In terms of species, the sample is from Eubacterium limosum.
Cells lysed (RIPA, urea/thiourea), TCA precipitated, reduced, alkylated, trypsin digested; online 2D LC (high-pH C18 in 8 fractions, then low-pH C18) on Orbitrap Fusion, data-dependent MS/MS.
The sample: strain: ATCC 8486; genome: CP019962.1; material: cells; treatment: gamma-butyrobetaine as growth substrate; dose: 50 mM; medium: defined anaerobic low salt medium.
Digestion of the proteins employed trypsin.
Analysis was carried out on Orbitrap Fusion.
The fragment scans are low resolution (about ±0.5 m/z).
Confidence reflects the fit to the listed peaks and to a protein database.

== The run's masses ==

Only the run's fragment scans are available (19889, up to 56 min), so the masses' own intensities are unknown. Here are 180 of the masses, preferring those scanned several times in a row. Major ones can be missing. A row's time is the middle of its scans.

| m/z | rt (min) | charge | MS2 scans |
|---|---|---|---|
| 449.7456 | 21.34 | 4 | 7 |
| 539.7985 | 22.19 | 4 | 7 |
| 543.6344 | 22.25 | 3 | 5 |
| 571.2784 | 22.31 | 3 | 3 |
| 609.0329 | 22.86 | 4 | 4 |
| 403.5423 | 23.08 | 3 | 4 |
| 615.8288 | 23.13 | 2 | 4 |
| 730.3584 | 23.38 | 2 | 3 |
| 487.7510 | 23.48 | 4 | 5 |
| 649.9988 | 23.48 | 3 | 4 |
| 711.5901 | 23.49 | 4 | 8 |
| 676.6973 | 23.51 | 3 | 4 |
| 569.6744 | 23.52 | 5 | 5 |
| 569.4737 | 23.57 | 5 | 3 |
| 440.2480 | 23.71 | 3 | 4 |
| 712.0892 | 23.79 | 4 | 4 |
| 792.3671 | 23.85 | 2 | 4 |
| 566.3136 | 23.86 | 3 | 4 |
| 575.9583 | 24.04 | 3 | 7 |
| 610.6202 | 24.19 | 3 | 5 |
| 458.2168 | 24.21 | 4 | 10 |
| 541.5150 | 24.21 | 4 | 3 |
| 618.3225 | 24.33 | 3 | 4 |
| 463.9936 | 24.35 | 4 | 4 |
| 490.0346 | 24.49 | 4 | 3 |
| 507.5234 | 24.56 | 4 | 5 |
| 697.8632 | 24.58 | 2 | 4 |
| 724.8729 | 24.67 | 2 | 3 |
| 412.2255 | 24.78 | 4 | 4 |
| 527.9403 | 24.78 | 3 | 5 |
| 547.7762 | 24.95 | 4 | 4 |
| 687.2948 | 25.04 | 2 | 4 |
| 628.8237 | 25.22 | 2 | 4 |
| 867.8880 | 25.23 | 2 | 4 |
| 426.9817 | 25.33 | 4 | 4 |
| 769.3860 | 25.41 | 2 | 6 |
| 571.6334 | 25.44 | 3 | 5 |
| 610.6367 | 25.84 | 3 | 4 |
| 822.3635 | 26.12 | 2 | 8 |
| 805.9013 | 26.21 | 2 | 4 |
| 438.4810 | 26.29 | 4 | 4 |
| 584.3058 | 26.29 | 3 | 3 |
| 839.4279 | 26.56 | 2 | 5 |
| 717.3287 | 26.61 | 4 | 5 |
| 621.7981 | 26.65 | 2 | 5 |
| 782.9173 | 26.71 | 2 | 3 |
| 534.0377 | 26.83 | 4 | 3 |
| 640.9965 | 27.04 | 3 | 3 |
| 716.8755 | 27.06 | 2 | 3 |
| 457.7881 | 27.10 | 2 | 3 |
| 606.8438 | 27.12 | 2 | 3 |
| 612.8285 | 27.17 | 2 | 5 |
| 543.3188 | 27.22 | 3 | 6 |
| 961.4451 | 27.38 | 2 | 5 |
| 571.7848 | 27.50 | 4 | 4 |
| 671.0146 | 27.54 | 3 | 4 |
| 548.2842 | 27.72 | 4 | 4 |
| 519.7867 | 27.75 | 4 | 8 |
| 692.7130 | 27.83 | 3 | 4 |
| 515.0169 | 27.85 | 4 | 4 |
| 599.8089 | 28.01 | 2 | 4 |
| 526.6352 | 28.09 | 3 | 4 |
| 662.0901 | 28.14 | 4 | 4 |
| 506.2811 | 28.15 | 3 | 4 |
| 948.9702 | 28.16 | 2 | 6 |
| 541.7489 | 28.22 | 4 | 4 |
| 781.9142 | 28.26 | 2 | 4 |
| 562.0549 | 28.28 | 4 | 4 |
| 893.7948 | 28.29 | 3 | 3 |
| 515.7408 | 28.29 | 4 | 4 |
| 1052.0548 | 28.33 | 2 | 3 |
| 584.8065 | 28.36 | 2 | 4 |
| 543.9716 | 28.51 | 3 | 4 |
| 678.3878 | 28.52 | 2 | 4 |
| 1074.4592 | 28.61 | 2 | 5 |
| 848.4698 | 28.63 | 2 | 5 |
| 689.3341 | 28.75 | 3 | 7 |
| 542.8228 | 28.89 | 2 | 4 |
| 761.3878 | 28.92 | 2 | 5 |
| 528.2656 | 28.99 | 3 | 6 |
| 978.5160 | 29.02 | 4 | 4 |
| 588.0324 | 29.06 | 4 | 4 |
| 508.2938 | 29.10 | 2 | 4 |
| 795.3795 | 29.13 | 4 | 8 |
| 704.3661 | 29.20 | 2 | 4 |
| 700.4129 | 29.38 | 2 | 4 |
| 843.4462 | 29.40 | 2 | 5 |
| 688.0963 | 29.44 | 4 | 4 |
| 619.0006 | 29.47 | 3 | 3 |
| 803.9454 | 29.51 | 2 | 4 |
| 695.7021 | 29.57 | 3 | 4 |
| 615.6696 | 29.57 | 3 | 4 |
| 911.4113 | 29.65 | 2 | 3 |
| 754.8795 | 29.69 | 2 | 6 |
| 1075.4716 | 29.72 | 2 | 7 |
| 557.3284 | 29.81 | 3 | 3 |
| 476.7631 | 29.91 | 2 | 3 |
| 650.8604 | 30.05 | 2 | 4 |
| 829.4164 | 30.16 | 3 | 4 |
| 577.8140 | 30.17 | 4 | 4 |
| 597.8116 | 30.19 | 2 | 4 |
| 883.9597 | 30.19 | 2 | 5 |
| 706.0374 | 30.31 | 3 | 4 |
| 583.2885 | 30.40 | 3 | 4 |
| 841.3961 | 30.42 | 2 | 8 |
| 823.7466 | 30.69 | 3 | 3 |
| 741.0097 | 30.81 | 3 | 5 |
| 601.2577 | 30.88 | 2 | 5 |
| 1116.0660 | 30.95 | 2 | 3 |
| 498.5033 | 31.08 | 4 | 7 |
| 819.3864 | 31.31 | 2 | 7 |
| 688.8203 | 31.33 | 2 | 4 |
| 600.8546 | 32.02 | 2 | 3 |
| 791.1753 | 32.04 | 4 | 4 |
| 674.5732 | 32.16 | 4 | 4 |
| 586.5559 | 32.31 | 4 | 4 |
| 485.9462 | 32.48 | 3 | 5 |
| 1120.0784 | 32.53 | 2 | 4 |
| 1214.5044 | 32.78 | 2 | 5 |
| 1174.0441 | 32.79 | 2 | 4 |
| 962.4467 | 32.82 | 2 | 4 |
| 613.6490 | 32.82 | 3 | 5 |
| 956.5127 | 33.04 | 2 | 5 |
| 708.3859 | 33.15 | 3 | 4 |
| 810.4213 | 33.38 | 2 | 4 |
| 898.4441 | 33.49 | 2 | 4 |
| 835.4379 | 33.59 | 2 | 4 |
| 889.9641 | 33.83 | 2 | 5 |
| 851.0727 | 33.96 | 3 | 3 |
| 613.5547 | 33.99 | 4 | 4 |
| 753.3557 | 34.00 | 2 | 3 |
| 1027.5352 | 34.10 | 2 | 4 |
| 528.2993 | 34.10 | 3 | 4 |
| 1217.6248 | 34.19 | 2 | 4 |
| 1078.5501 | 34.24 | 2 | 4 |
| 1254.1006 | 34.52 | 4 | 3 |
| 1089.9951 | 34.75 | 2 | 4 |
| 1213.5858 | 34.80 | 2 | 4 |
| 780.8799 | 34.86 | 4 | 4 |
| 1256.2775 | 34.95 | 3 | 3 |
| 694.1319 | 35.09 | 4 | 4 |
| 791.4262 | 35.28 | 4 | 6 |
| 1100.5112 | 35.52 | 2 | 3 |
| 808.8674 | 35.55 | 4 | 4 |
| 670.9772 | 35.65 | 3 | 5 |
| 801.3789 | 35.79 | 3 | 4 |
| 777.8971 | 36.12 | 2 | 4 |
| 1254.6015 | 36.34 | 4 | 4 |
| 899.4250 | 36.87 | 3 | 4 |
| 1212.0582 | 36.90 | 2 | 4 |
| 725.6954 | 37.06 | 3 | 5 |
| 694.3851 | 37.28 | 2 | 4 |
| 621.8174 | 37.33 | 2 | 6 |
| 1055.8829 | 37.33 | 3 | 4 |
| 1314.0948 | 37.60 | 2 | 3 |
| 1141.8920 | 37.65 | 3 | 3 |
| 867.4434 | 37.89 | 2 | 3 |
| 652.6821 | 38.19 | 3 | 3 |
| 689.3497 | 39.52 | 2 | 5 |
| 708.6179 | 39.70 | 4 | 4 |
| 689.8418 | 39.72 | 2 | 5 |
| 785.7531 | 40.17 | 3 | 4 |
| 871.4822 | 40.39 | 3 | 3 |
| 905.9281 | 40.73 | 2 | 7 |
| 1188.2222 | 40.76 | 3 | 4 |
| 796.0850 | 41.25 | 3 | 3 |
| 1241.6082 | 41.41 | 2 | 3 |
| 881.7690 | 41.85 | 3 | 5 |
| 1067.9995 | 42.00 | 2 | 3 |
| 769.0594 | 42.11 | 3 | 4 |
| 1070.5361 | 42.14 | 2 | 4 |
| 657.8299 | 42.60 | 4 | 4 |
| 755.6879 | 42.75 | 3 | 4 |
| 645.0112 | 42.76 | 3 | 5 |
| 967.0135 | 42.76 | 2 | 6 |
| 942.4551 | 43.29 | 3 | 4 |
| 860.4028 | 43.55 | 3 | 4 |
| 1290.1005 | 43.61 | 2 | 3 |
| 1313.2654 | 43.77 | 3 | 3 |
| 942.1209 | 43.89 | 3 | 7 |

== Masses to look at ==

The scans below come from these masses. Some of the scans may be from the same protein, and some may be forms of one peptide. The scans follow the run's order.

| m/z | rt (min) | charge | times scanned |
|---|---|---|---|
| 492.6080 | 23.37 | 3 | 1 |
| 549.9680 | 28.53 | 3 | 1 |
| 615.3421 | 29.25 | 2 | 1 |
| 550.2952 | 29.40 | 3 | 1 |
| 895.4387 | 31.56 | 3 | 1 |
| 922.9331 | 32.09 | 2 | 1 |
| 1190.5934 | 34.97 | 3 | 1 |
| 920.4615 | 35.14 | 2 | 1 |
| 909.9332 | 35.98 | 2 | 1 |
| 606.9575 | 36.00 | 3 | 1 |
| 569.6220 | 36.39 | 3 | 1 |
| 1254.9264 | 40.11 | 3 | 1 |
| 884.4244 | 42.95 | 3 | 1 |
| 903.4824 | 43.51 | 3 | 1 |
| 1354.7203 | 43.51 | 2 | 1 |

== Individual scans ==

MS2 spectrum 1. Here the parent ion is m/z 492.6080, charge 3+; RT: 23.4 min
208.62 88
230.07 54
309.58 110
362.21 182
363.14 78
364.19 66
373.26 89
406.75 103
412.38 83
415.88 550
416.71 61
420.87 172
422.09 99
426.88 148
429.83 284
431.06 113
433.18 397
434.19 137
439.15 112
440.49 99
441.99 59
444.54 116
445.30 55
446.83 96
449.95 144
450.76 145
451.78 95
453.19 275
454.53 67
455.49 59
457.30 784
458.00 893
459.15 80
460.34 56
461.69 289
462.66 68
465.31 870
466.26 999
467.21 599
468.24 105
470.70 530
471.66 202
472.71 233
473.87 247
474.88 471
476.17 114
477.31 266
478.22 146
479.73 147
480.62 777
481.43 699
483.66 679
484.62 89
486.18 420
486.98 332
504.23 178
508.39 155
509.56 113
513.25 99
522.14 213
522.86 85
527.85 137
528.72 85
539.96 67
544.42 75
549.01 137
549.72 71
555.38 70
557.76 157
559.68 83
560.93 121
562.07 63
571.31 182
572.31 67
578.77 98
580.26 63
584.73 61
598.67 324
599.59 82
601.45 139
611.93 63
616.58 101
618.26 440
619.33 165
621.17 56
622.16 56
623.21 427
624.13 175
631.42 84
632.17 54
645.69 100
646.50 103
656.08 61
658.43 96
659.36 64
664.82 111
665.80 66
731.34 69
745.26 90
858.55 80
ID: TKEVLSSLNAASQK (0.99)
Labelled peaks: 362.21 y3, 433.18 y4, 504.23 y5, 618.26 y6, 731.34 y7, 230.07 b2, 571.31 b5, 658.43 b6, 745.26 b7, 373.26 b7²⁺, 858.55 b8, 429.83 b8²⁺, 522.14 b10²⁺, 557.76 b11²⁺, 601.45 b12²⁺, 434.19 y4 M+1, 572.31 b5 M+1, 619.33 y6 M+1

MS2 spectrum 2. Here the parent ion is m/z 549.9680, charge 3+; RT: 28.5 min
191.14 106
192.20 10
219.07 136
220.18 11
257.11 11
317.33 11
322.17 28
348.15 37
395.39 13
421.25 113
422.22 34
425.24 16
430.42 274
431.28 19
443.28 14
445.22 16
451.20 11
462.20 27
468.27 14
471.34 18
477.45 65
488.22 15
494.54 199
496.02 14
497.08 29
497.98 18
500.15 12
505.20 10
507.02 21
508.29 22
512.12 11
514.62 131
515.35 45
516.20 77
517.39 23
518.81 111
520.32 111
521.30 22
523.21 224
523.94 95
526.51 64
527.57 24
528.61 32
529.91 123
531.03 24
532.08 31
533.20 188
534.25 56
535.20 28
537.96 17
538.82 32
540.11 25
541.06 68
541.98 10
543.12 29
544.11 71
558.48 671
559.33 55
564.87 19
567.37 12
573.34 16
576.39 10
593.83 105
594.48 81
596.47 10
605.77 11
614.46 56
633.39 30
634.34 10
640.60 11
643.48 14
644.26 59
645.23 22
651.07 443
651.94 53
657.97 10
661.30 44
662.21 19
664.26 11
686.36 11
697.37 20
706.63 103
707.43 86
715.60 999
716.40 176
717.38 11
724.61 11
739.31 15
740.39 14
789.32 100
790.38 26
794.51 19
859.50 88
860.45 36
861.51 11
ID: AFENAGAKPEIVVFR (0.99)
Labelled peaks: 322.17 y2, 421.25 y3, 520.32 y4, 633.39 y5, 859.50 y7, 430.42 y7²⁺, 494.54 y8²⁺, 529.91 y9²⁺, 558.48 y10²⁺, 593.83 y11²⁺, 651.07 y12²⁺, 715.60 y13²⁺, 219.07 b2, 348.15 b3, 462.20 b4, 533.20 b5, 661.30 b7, 508.29 b10²⁺, 614.46 b12²⁺, 516.20 b5-NH3, 644.26 b7-NH3, 191.14 a2, 789.32 b8 or y14²⁺, 422.22 y3 M+1, 517.39 b5-NH3 M+1, 521.30 y4 M+1, 534.25 b5 M+1, 634.34 y5 M+1, 645.23 b7-NH3 M+1, 662.21 b7 M+1, 860.45 y7 M+1

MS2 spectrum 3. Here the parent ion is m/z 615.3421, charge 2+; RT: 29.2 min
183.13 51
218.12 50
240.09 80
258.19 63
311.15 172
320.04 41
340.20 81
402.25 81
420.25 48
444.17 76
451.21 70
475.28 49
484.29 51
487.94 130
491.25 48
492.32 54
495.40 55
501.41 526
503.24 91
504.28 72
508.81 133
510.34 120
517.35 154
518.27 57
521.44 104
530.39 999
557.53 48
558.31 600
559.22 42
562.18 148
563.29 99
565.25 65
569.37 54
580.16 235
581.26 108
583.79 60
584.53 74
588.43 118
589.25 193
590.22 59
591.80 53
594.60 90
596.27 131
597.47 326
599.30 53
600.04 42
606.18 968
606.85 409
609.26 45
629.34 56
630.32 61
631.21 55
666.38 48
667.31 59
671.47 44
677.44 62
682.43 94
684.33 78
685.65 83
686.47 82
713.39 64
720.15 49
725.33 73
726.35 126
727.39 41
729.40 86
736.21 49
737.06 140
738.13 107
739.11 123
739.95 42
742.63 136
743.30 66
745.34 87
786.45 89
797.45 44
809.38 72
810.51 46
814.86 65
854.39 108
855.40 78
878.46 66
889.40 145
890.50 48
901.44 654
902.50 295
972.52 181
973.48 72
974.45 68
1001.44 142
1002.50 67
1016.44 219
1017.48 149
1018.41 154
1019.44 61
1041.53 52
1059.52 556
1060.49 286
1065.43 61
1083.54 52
ID: AVSAN(+0.98)GLVDALAK (0.99)
Labelled peaks: 218.12 y2, 402.25 y4, 517.35 y5, 729.40 y7, 786.45 y8, 901.44 y9, 451.21 y9²⁺, 972.52 y10, 1059.52 y11, 530.39 y11²⁺, 258.19 b3, 444.17 b5, 713.39 b8, 1083.54 b12, 599.30 y6-NH3, 1041.53 y11-H2O, 240.09 b3-H2O, 311.15 b4-H2O, 484.29 b6-NH3, 596.27 b7-H2O, 606.18 prec-H2O²⁺, 518.27 y5 M+1, 902.50 y9 M+1, 973.48 y10 M+1, 1060.49 y11 M+1

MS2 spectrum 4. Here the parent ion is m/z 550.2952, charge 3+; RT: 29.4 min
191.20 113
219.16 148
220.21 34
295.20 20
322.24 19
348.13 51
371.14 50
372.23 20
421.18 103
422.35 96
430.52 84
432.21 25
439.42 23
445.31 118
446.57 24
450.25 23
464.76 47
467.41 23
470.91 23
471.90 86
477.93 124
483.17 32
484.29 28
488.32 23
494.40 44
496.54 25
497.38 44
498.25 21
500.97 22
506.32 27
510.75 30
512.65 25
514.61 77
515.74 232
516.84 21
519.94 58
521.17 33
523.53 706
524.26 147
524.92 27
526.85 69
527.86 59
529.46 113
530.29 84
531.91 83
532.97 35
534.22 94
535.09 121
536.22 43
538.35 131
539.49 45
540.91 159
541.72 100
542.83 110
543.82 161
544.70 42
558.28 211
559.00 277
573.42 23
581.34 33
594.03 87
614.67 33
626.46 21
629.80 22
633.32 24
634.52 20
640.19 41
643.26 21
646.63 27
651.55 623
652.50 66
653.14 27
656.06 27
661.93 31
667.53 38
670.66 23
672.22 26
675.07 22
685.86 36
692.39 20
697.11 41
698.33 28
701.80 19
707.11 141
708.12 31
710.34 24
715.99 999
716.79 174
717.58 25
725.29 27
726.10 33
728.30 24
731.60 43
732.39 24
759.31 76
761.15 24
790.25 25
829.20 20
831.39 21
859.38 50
Compared with scan 2, this peptide measures about 0.98 Da heavier. The peaks in common include that scan's y2, y3, y5, y7²⁺, y10²⁺, y11²⁺, y12²⁺ and y13²⁺.
ID: AFEN(+0.98)AGAKPEIVVFR (0.95)
Labelled peaks: 322.24 y2, 421.18 y3, 633.32 y5, 430.52 y7²⁺, 558.28 y10²⁺, 594.03 y11²⁺, 651.55 y12²⁺, 715.99 y13²⁺, 477.93 y13³⁺, 219.16 b2, 348.13 b3, 534.22 b5, 707.11 y13-H2O²⁺, 445.31 b4-H2O, 191.20 a2

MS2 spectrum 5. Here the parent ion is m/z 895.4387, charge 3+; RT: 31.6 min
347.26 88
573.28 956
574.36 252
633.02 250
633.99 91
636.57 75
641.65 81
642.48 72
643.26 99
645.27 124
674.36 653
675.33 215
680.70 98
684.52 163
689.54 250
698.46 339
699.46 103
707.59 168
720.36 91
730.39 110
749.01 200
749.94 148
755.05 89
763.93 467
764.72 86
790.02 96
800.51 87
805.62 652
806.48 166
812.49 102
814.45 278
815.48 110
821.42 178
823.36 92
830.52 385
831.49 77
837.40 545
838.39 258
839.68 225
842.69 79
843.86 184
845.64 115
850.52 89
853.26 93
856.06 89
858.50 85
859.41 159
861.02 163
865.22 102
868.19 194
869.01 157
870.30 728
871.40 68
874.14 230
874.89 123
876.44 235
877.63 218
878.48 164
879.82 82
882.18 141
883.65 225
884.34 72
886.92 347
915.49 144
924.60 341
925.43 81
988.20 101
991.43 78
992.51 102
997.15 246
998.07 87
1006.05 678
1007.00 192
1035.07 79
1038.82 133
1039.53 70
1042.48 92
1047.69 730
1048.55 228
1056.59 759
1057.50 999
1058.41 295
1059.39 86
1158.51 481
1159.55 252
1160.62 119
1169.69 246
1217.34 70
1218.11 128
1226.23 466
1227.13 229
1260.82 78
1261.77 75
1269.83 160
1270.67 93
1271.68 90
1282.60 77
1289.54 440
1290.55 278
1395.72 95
ID: IPVIHGDTTTC(+57.02)SIMTYGYTPELSK (0.90)
Labelled peaks: 347.26 y3, 573.28 y5, 674.36 y6, 837.40 y7, 1057.50 y9, 1158.51 y10, 1289.54 y11, 645.27 y11²⁺, 1282.60 b12, 1395.72 b13, 698.46 b13²⁺, 763.93 b14²⁺, 814.45 b15²⁺, 924.60 b17²⁺, 1006.05 b18²⁺, 1056.59 b19²⁺, 1169.69 b21²⁺, 1226.23 b22²⁺, 1269.83 b23²⁺, 1039.53 y9-H2O, 886.92 b16-H2O²⁺, 1047.69 b19-H2O²⁺, 574.36 y5 M+1, 675.33 y6 M+1, 838.39 y7 M+1, 1058.41 y9 M+1, 1159.55 y10 M+1, 1290.55 y11 M+1

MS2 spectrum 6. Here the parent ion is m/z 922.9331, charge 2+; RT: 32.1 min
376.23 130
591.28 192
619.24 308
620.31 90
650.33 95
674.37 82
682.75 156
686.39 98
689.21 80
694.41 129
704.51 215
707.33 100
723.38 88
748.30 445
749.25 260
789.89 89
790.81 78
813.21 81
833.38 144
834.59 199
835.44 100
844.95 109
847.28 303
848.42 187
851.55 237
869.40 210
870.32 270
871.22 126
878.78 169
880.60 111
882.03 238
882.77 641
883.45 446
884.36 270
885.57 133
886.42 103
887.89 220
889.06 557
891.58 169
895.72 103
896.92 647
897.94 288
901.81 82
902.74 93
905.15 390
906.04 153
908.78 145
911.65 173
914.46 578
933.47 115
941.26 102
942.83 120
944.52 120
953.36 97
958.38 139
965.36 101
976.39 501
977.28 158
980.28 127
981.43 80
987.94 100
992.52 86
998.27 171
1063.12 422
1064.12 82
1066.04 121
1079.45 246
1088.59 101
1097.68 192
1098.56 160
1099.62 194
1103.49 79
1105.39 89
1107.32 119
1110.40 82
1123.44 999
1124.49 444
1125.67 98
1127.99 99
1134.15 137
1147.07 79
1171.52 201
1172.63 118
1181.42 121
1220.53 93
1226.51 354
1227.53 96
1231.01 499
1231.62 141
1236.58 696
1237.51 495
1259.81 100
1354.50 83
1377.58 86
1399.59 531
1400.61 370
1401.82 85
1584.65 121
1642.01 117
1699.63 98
ID: TGSSLYLFEVEQDDNK (0.99)
Labelled peaks: 376.23 y3, 619.24 y5, 748.30 y6, 847.28 y7, 976.39 y8, 1123.44 y9, 1236.58 y10, 1399.59 y11, 869.40 b8, 1226.51 b11, 1584.65 b14, 958.38 y8-H2O, 591.28 b6-H2O, 1079.45 b10-H2O, 694.41 a7, 620.31 y5 M+1, 749.25 y6 M+1, 848.42 y7 M+1, 977.28 y8 M+1, 1124.49 y9 M+1, 1227.53 b11 M+1, 1237.51 y10 M+1, 1400.61 y11 M+1

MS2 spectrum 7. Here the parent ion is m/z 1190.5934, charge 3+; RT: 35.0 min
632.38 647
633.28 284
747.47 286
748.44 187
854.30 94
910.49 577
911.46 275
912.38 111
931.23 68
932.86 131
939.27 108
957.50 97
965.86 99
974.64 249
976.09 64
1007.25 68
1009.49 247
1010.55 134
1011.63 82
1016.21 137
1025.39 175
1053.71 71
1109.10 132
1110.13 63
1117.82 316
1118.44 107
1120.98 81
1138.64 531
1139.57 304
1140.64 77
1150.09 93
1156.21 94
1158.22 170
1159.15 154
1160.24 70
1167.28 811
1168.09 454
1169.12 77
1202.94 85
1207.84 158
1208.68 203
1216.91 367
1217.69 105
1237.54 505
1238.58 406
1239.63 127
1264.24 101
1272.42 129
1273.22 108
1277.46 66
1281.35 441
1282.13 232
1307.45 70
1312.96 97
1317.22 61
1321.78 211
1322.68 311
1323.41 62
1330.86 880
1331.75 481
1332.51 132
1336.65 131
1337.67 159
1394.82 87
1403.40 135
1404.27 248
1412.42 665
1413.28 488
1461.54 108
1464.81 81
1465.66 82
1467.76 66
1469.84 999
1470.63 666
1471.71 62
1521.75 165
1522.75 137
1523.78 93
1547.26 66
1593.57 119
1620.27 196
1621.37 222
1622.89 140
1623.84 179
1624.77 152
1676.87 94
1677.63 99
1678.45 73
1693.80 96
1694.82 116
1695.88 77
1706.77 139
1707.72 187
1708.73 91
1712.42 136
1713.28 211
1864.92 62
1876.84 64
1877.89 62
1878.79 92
ID: ISQEAAHGYSSYGNQIGLATGQVVEVYDPGFLAK (0.99)
Labelled peaks: 632.38 y6, 747.47 y7, 910.49 y8, 1009.49 y9, 1138.64 y10, 1237.54 y11, 1336.65 y12, 1464.81 y13, 1521.75 y14, 1622.89 y15, 1693.80 y16, 932.86 y18²⁺, 1307.45 y25²⁺, 1621.37 y31²⁺, 957.50 b9, 1465.66 b14, 1593.57 b15, 1706.77 b16, 1876.84 b18, 974.64 b19²⁺, 1025.39 b20²⁺, 1117.82 b22²⁺, 1167.28 b23²⁺, 1216.91 b24²⁺, 1281.35 b25²⁺, 1330.86 b26²⁺, 1412.42 b27²⁺, 1469.84 b28²⁺, 1620.27 b31²⁺, 1712.42 b33²⁺, 1277.46 b12-NH3, 1016.21 b20-H2O²⁺, 1158.22 b23-H2O²⁺, 1207.84 b24-H2O²⁺, 1321.78 b26-H2O²⁺, 1403.40 b27-H2O²⁺, 633.28 y6 M+1, 911.46 y8 M+1, 1010.55 y9 M+1, 1139.57 y10 M+1, 1238.58 y11 M+1, 1522.75 y14 M+1, 1694.82 y16 M+1, 1877.89 b18 M+1

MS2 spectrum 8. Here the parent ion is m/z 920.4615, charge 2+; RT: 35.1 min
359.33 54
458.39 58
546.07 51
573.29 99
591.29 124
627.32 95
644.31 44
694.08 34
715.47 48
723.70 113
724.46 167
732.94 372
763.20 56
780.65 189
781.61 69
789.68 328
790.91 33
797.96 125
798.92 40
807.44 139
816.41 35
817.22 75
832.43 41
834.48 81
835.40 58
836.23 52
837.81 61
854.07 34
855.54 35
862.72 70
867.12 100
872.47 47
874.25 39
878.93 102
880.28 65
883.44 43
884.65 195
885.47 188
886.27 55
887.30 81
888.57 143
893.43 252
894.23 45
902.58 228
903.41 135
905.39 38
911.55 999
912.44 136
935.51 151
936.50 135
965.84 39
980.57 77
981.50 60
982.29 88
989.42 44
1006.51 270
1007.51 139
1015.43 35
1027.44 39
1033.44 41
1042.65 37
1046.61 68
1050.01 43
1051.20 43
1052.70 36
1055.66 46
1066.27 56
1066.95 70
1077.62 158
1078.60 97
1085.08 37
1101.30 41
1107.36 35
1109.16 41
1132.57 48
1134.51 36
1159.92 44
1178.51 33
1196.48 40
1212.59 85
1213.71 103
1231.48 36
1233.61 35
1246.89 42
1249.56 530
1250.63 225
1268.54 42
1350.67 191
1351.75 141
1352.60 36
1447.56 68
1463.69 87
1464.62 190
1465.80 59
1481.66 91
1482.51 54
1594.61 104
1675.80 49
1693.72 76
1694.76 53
ID: DFLNTN(+0.98)GAAQYADVLVK (0.99)
Labelled peaks: 359.33 y3, 458.39 y4, 644.31 y6, 807.44 y7, 935.51 y8, 1006.51 y9, 1077.62 y10, 1134.51 y11, 1249.56 y12, 1350.67 y13, 732.94 y14²⁺, 789.68 y15²⁺, 591.29 b5, 763.20 b7, 834.48 b8, 905.39 b9, 1033.44 b10, 1196.48 b11, 1481.66 b14, 1594.61 b15, 1693.72 b16, 627.32 y6-NH3, 989.42 y9-NH3, 816.41 b8-H2O, 817.22 b8-NH3, 887.30 b9-H2O, 1015.43 b10-H2O, 1178.51 b11-H2O, 1463.69 b14-H2O, 1675.80 b16-H2O, 573.29 b5-H2O or y5, 1464.62 y14 or b14-NH3, 911.55 prec-H2O²⁺, 1007.51 y9 M+1, 1078.60 y10 M+1, 1250.63 y12 M+1, 1351.75 y13 M+1, 1482.51 b14 M+1, 1694.76 b16 M+1

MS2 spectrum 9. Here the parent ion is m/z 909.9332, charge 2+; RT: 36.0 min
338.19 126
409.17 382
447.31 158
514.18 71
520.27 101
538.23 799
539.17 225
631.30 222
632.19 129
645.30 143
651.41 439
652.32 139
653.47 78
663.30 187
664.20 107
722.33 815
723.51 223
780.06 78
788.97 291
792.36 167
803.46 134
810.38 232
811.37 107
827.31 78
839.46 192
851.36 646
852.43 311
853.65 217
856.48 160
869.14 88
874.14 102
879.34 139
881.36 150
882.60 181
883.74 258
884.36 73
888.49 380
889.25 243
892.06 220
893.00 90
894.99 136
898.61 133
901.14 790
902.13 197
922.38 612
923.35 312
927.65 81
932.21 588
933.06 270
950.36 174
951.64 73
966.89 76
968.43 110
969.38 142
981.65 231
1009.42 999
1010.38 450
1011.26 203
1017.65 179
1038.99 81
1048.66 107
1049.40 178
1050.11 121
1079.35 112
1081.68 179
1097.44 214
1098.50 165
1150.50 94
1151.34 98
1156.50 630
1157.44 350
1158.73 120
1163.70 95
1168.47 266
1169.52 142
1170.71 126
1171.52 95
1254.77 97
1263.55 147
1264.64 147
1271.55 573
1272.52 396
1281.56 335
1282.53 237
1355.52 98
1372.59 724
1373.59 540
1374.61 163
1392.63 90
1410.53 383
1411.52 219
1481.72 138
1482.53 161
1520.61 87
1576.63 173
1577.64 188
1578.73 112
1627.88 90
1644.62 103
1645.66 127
ID: IEGFTDFSAEALEAYR (0.99)
Labelled peaks: 338.19 y2, 409.17 y3, 538.23 y4, 651.41 y5, 722.33 y6, 851.36 y7, 922.38 y8, 1009.42 y9, 1156.50 y10, 1271.55 y11, 1372.59 y12, 1576.63 y14, 788.97 y14²⁺, 447.31 b4, 663.30 b6, 810.38 b7, 968.43 b9, 1097.44 b10, 1168.47 b11, 1281.56 b12, 1410.53 b13, 1481.72 b14, 1644.62 b15, 1355.52 y12-NH3, 780.06 y14-H2O²⁺, 645.30 b6-H2O, 792.36 b7-H2O, 879.34 b8-H2O, 950.36 b9-H2O, 1079.35 b10-H2O, 1150.50 b11-H2O, 1263.55 b12-H2O, 1392.63 b13-H2O, 520.27 a5, 901.14 prec-H2O²⁺, 539.17 y4 M+1, 652.32 y5 M+1, 664.20 b6 M+1, 723.51 y6 M+1, 811.37 b7 M+1, 852.43 y7 M+1, 923.35 y8 M+1, 1010.38 y9 M+1, 1098.50 b10 M+1, 1157.44 y10 M+1, 1169.52 b11 M+1, 1264.64 b12-H2O M+1, 1272.52 y11 M+1, 1282.53 b12 M+1, 1373.59 y12 M+1, 1411.52 b13 M+1, 1577.64 y14 M+1, 1645.66 b15 M+1

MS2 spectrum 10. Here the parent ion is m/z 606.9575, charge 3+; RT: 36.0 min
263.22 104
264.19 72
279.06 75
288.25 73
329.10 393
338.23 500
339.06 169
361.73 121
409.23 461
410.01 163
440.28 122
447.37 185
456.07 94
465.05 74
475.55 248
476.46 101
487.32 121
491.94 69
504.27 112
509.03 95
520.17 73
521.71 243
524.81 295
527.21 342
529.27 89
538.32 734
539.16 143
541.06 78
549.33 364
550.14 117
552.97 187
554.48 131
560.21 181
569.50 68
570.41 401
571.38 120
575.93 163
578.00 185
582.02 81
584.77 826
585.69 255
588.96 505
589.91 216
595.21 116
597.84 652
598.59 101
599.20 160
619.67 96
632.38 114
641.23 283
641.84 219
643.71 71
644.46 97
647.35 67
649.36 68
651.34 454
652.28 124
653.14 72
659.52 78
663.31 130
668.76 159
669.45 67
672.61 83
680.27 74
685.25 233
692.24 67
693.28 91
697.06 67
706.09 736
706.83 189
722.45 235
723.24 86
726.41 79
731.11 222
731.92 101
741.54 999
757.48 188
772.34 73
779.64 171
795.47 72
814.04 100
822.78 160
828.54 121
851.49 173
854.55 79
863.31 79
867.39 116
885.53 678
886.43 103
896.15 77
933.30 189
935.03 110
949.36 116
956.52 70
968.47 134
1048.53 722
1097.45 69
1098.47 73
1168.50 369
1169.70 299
Same neutral mass as scan 9, in a different charge state and at about the same time. Recurring here: scan 9's b10, b11, y2, y3, y4, y5, y6 and y7.
ID: IEGFTDFSAEALEAYR (0.99)
Labelled peaks: 338.23 y2, 409.23 y3, 538.32 y4, 651.34 y5, 722.45 y6, 361.73 y6²⁺, 851.49 y7, 447.37 b4, 663.31 b6, 968.47 b9, 1097.45 b10, 549.33 b10²⁺, 1168.50 b11, 584.77 b11²⁺, 641.23 b12²⁺, 706.09 b13²⁺, 741.54 b14²⁺, 575.93 b11-H2O²⁺, 814.04 b15-H2O²⁺, 539.16 y4 M+1, 652.28 y5 M+1, 1169.70 b11 M+1

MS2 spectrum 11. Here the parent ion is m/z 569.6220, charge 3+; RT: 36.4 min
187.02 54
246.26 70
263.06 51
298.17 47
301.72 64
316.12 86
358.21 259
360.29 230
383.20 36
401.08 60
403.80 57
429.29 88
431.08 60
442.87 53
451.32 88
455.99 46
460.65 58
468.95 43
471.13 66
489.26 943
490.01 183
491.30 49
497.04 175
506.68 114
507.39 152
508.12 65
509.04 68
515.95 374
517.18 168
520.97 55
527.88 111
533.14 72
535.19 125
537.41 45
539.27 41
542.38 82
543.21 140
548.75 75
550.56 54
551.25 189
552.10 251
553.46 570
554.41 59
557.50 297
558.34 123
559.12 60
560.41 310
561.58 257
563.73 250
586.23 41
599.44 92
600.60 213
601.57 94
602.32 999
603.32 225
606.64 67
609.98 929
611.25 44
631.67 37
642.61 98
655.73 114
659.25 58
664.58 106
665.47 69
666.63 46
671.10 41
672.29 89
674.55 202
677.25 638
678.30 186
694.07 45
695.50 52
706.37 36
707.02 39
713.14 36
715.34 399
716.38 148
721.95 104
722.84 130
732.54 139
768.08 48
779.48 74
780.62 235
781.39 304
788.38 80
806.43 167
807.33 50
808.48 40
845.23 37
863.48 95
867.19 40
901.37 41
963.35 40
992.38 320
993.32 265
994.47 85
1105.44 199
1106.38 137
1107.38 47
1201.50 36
ID: YDVEGLEGELLENVK (0.98)
Labelled peaks: 246.26 y2, 360.29 y3, 489.26 y4, 602.32 y5, 301.72 y5²⁺, 715.34 y6, 358.21 y6²⁺, 901.37 y8, 451.32 y8²⁺, 515.95 y9²⁺, 677.25 b6, 806.43 b7, 403.80 b7²⁺, 863.48 b8, 992.38 b9, 1105.44 b10, 553.46 b10²⁺, 609.98 b11²⁺, 674.55 b12²⁺, 659.25 b6-H2O, 603.32 y5 M+1, 678.30 b6 M+1, 716.38 y6 M+1, 807.33 b7 M+1, 1106.38 b10 M+1

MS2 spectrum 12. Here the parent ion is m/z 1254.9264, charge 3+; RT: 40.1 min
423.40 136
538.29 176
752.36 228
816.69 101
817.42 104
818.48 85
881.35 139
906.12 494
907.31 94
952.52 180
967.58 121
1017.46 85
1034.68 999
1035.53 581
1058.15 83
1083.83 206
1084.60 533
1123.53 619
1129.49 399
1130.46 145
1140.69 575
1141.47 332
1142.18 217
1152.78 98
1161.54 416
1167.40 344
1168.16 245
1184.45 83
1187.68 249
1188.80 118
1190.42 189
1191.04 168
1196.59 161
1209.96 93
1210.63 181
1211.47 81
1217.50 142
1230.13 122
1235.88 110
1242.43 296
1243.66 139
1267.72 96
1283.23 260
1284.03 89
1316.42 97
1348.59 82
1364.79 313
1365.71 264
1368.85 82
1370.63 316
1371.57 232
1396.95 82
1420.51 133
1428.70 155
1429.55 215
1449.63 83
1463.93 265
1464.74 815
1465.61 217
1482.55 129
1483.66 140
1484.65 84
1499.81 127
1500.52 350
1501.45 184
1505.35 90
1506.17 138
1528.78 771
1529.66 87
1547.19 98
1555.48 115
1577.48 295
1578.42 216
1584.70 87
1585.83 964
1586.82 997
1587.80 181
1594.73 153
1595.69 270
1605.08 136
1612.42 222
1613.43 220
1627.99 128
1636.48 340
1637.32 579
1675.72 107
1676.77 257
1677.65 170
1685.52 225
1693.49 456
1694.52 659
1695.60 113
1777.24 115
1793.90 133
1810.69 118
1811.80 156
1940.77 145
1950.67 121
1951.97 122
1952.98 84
ID: DFLNTN(+0.98)GAAQYADVLVKEPETLC(+57.02)EEAETIDFTR via the M+2 peak (0.70); or DFLNTNGAAQ(+0.98)YADVLVKEPETLC(+57.02)EEAETIDFTR via the M+2 peak (0.15)
Labelled peaks for the leading candidate: 423.40 y3, 538.29 y4, 752.36 y6, 881.35 y7, 952.52 y8, 1210.63 y10, 1370.63 y11, 1483.66 y12, 1584.70 y13, 1810.69 y15, 906.12 y15²⁺, 1034.68 y17²⁺, 1140.69 y19²⁺, 1190.42 y20²⁺, 1283.23 y22²⁺, 1364.79 y23²⁺, 1428.70 y24²⁺, 1499.81 y26²⁺, 1585.83 y28²⁺, 1636.48 y29²⁺, 1693.49 y30²⁺, 1129.49 y30³⁺, 1196.59 b11, 1594.73 b15, 1505.35 b27²⁺, 1612.42 b29²⁺, 817.42 b8-NH3, 1211.47 y10 M+1, 1371.57 y11 M+1, 1484.65 y12 M+1, 1811.80 y15 M+1

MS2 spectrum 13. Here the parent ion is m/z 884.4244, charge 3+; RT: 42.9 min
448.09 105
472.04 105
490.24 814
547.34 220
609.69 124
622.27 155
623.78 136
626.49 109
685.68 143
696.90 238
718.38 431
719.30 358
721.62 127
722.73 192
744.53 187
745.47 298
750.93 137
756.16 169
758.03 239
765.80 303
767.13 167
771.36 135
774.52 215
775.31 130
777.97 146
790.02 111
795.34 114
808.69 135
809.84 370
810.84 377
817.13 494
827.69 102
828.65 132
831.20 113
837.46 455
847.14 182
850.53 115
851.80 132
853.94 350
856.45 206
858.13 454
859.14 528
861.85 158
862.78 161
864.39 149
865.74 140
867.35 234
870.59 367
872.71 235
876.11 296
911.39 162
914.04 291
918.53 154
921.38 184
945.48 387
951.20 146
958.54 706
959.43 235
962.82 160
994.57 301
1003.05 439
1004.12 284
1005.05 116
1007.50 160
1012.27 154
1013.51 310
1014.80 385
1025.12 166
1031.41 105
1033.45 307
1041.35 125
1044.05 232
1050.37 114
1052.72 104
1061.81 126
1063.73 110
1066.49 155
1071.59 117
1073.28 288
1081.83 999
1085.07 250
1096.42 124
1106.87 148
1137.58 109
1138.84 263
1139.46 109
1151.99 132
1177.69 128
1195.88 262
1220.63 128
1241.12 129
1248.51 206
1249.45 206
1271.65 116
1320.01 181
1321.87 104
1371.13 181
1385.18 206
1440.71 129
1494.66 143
ID: C(+57.02)NDFGAGGVSVAIGELADSLDIDLDK (0.90)
Labelled peaks: 490.24 y4, 718.38 y6, 918.53 y8, 1033.45 y9, 1248.51 b13, 774.52 b16²⁺, 809.84 b17²⁺, 867.35 b18²⁺, 1025.12 b21²⁺, 1081.83 b22²⁺, 1195.88 b24²⁺, 958.54 b20-H2O²⁺

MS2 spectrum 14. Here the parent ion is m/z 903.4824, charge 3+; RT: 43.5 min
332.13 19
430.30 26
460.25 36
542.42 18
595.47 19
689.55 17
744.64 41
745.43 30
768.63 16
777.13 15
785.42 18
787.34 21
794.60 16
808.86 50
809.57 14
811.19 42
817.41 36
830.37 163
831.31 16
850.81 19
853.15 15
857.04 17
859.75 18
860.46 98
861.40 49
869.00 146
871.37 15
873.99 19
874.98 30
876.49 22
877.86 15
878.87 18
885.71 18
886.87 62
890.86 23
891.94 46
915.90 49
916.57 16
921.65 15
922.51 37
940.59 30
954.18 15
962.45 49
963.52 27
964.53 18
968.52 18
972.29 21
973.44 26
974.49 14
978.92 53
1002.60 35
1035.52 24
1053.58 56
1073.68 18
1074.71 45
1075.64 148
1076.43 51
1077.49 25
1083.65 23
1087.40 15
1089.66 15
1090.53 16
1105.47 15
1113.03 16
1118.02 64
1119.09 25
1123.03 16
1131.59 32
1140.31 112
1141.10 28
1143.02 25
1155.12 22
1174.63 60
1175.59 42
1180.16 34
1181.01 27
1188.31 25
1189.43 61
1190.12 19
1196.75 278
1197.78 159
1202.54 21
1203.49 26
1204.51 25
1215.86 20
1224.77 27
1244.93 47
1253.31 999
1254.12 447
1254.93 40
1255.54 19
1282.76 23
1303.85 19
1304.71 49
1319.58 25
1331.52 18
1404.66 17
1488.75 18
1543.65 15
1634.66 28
ID: LFAPLYGSIIVETTETLDDAELIGK (0.99)
Labelled peaks: 430.30 y4, 860.46 y8, 1074.71 y10, 1203.49 y11, 1304.71 y12, 817.41 y15²⁺, 1002.60 y19²⁺, 1189.43 y22²⁺, 1224.77 y23²⁺, 962.45 b9, 1174.63 b11, 1140.31 b21²⁺, 1196.75 b22²⁺, 1253.31 b23²⁺, 1075.64 b10 or b20²⁺, 861.40 y8 M+1, 963.52 b9 M+1, 1175.59 b11 M+1, 1204.51 y11 M+1

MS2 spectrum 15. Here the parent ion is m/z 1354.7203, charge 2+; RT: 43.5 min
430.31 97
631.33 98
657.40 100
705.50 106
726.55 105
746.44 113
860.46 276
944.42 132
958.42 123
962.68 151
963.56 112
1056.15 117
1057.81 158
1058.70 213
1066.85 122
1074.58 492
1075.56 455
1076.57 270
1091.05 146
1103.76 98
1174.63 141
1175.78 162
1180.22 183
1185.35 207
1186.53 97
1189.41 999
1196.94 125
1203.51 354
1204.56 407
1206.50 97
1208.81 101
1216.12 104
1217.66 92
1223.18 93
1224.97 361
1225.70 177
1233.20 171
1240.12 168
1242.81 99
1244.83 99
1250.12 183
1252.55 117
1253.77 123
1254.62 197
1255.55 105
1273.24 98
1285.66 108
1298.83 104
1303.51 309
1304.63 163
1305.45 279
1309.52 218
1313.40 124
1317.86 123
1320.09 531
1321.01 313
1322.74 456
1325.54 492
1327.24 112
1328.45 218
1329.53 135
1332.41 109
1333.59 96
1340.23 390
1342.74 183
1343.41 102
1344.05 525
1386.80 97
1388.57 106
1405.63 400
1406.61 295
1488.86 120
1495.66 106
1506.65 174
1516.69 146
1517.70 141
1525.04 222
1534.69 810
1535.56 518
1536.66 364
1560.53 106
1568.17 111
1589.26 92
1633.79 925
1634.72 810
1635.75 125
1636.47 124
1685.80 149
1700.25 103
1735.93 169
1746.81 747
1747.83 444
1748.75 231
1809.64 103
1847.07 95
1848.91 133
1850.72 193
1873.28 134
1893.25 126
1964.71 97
The same neutral mass as scan 14, in a different charge state and at about the same time. The peaks in common include scan 14's b11, y4, y8, y10, y11, y12, y22²⁺ and y23²⁺.
ID: LFAPLYGSIIVETTETLDDAELIGK (0.99)
Labelled peaks: 430.31 y4, 860.46 y8, 1074.58 y10, 1203.51 y11, 1304.63 y12, 1405.63 y13, 1534.69 y14, 1633.79 y15, 1746.81 y16, 1189.41 y22²⁺, 1224.97 y23²⁺, 1174.63 b11, 1735.93 b16, 1848.91 b17, 1388.57 y13-NH3, 1516.69 y14-H2O, 944.42 b9-H2O, 1285.66 b12-H2O, 1386.80 b13-H2O, 1406.61 y13 M+1, 1535.56 y14 M+1, 1747.83 y16 M+1

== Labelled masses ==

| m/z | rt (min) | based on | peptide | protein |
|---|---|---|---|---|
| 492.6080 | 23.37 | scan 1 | TKEVLSSLNAASQK | Phosphoribosylformylglycinamidine synthase (A0AAC9QVH2) |
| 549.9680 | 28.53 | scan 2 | AFENAGAKPEIVVFR | Phosphoribosylformylglycinamidine synthase (A0AAC9QVH2) |
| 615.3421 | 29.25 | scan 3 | AVSAN(+0.98)GLVDALAK | Phosphoribosylformylglycinamidine synthase (A0AAC9QVH2) |
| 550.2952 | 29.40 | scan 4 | AFEN(+0.98)AGAKPEIVVFR | Phosphoribosylformylglycinamidine synthase (A0AAC9QVH2) |
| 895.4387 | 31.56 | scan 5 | IPVIHGDTTTC(+57.02)SIMTYGYTPELSK | Phosphoribosylformylglycinamidine synthase (A0AAC9QVH2) |
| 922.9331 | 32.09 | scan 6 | TGSSLYLFEVEQDDNK | Phosphoribosylformylglycinamidine synthase (A0AAC9QVH2) |
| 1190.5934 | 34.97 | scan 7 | ISQEAAHGYSSYGNQIGLATGQVVEVYDPGFLAK | Phosphoribosylformylglycinamidine synthase (A0AAC9QVH2) |
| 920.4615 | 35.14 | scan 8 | DFLNTN(+0.98)GAAQYADVLVK | Phosphoribosylformylglycinamidine synthase (A0AAC9QVH2) |
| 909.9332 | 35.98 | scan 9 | IEGFTDFSAEALEAYR | Phosphoribosylformylglycinamidine synthase (A0AAC9QVH2) |
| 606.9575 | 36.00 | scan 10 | IEGFTDFSAEALEAYR | Phosphoribosylformylglycinamidine synthase (A0AAC9QVH2) |
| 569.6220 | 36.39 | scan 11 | YDVEGLEGELLENVK | Phosphoribosylformylglycinamidine synthase (A0AAC9QVH2) |
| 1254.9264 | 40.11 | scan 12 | DFLNTN(+0.98)GAAQYADVLVKEPETLC(+57.02)EEAETIDFTR via the M+2 peak (uncertain) | Phosphoribosylformylglycinamidine synthase (A0AAC9QVH2) |
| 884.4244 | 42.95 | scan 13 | C(+57.02)NDFGAGGVSVAIGELADSLDIDLDK | Phosphoribosylformylglycinamidine synthase (A0AAC9QVH2) |
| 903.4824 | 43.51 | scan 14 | LFAPLYGSIIVETTETLDDAELIGK | Phosphoribosylformylglycinamidine synthase (A0AAC9QVH2) |
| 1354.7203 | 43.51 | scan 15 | LFAPLYGSIIVETTETLDDAELIGK | Phosphoribosylformylglycinamidine synthase (A0AAC9QVH2) |

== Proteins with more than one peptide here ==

- Scans 1, 2, 3, 4, 5, 6, 7, 8, 9, 10, 11, 12, 13, 14 and 15: 12 peptides of Phosphoribosylformylglycinamidine synthase (B2M23_13550, A0AAC9QVH2). These scans cover residues 42-56, 166-181, 384-417, 505-530, 602-634, 636-649, 684-707, 815-830, 858-870, 889-913 and 993-1007 of its 1237 residues.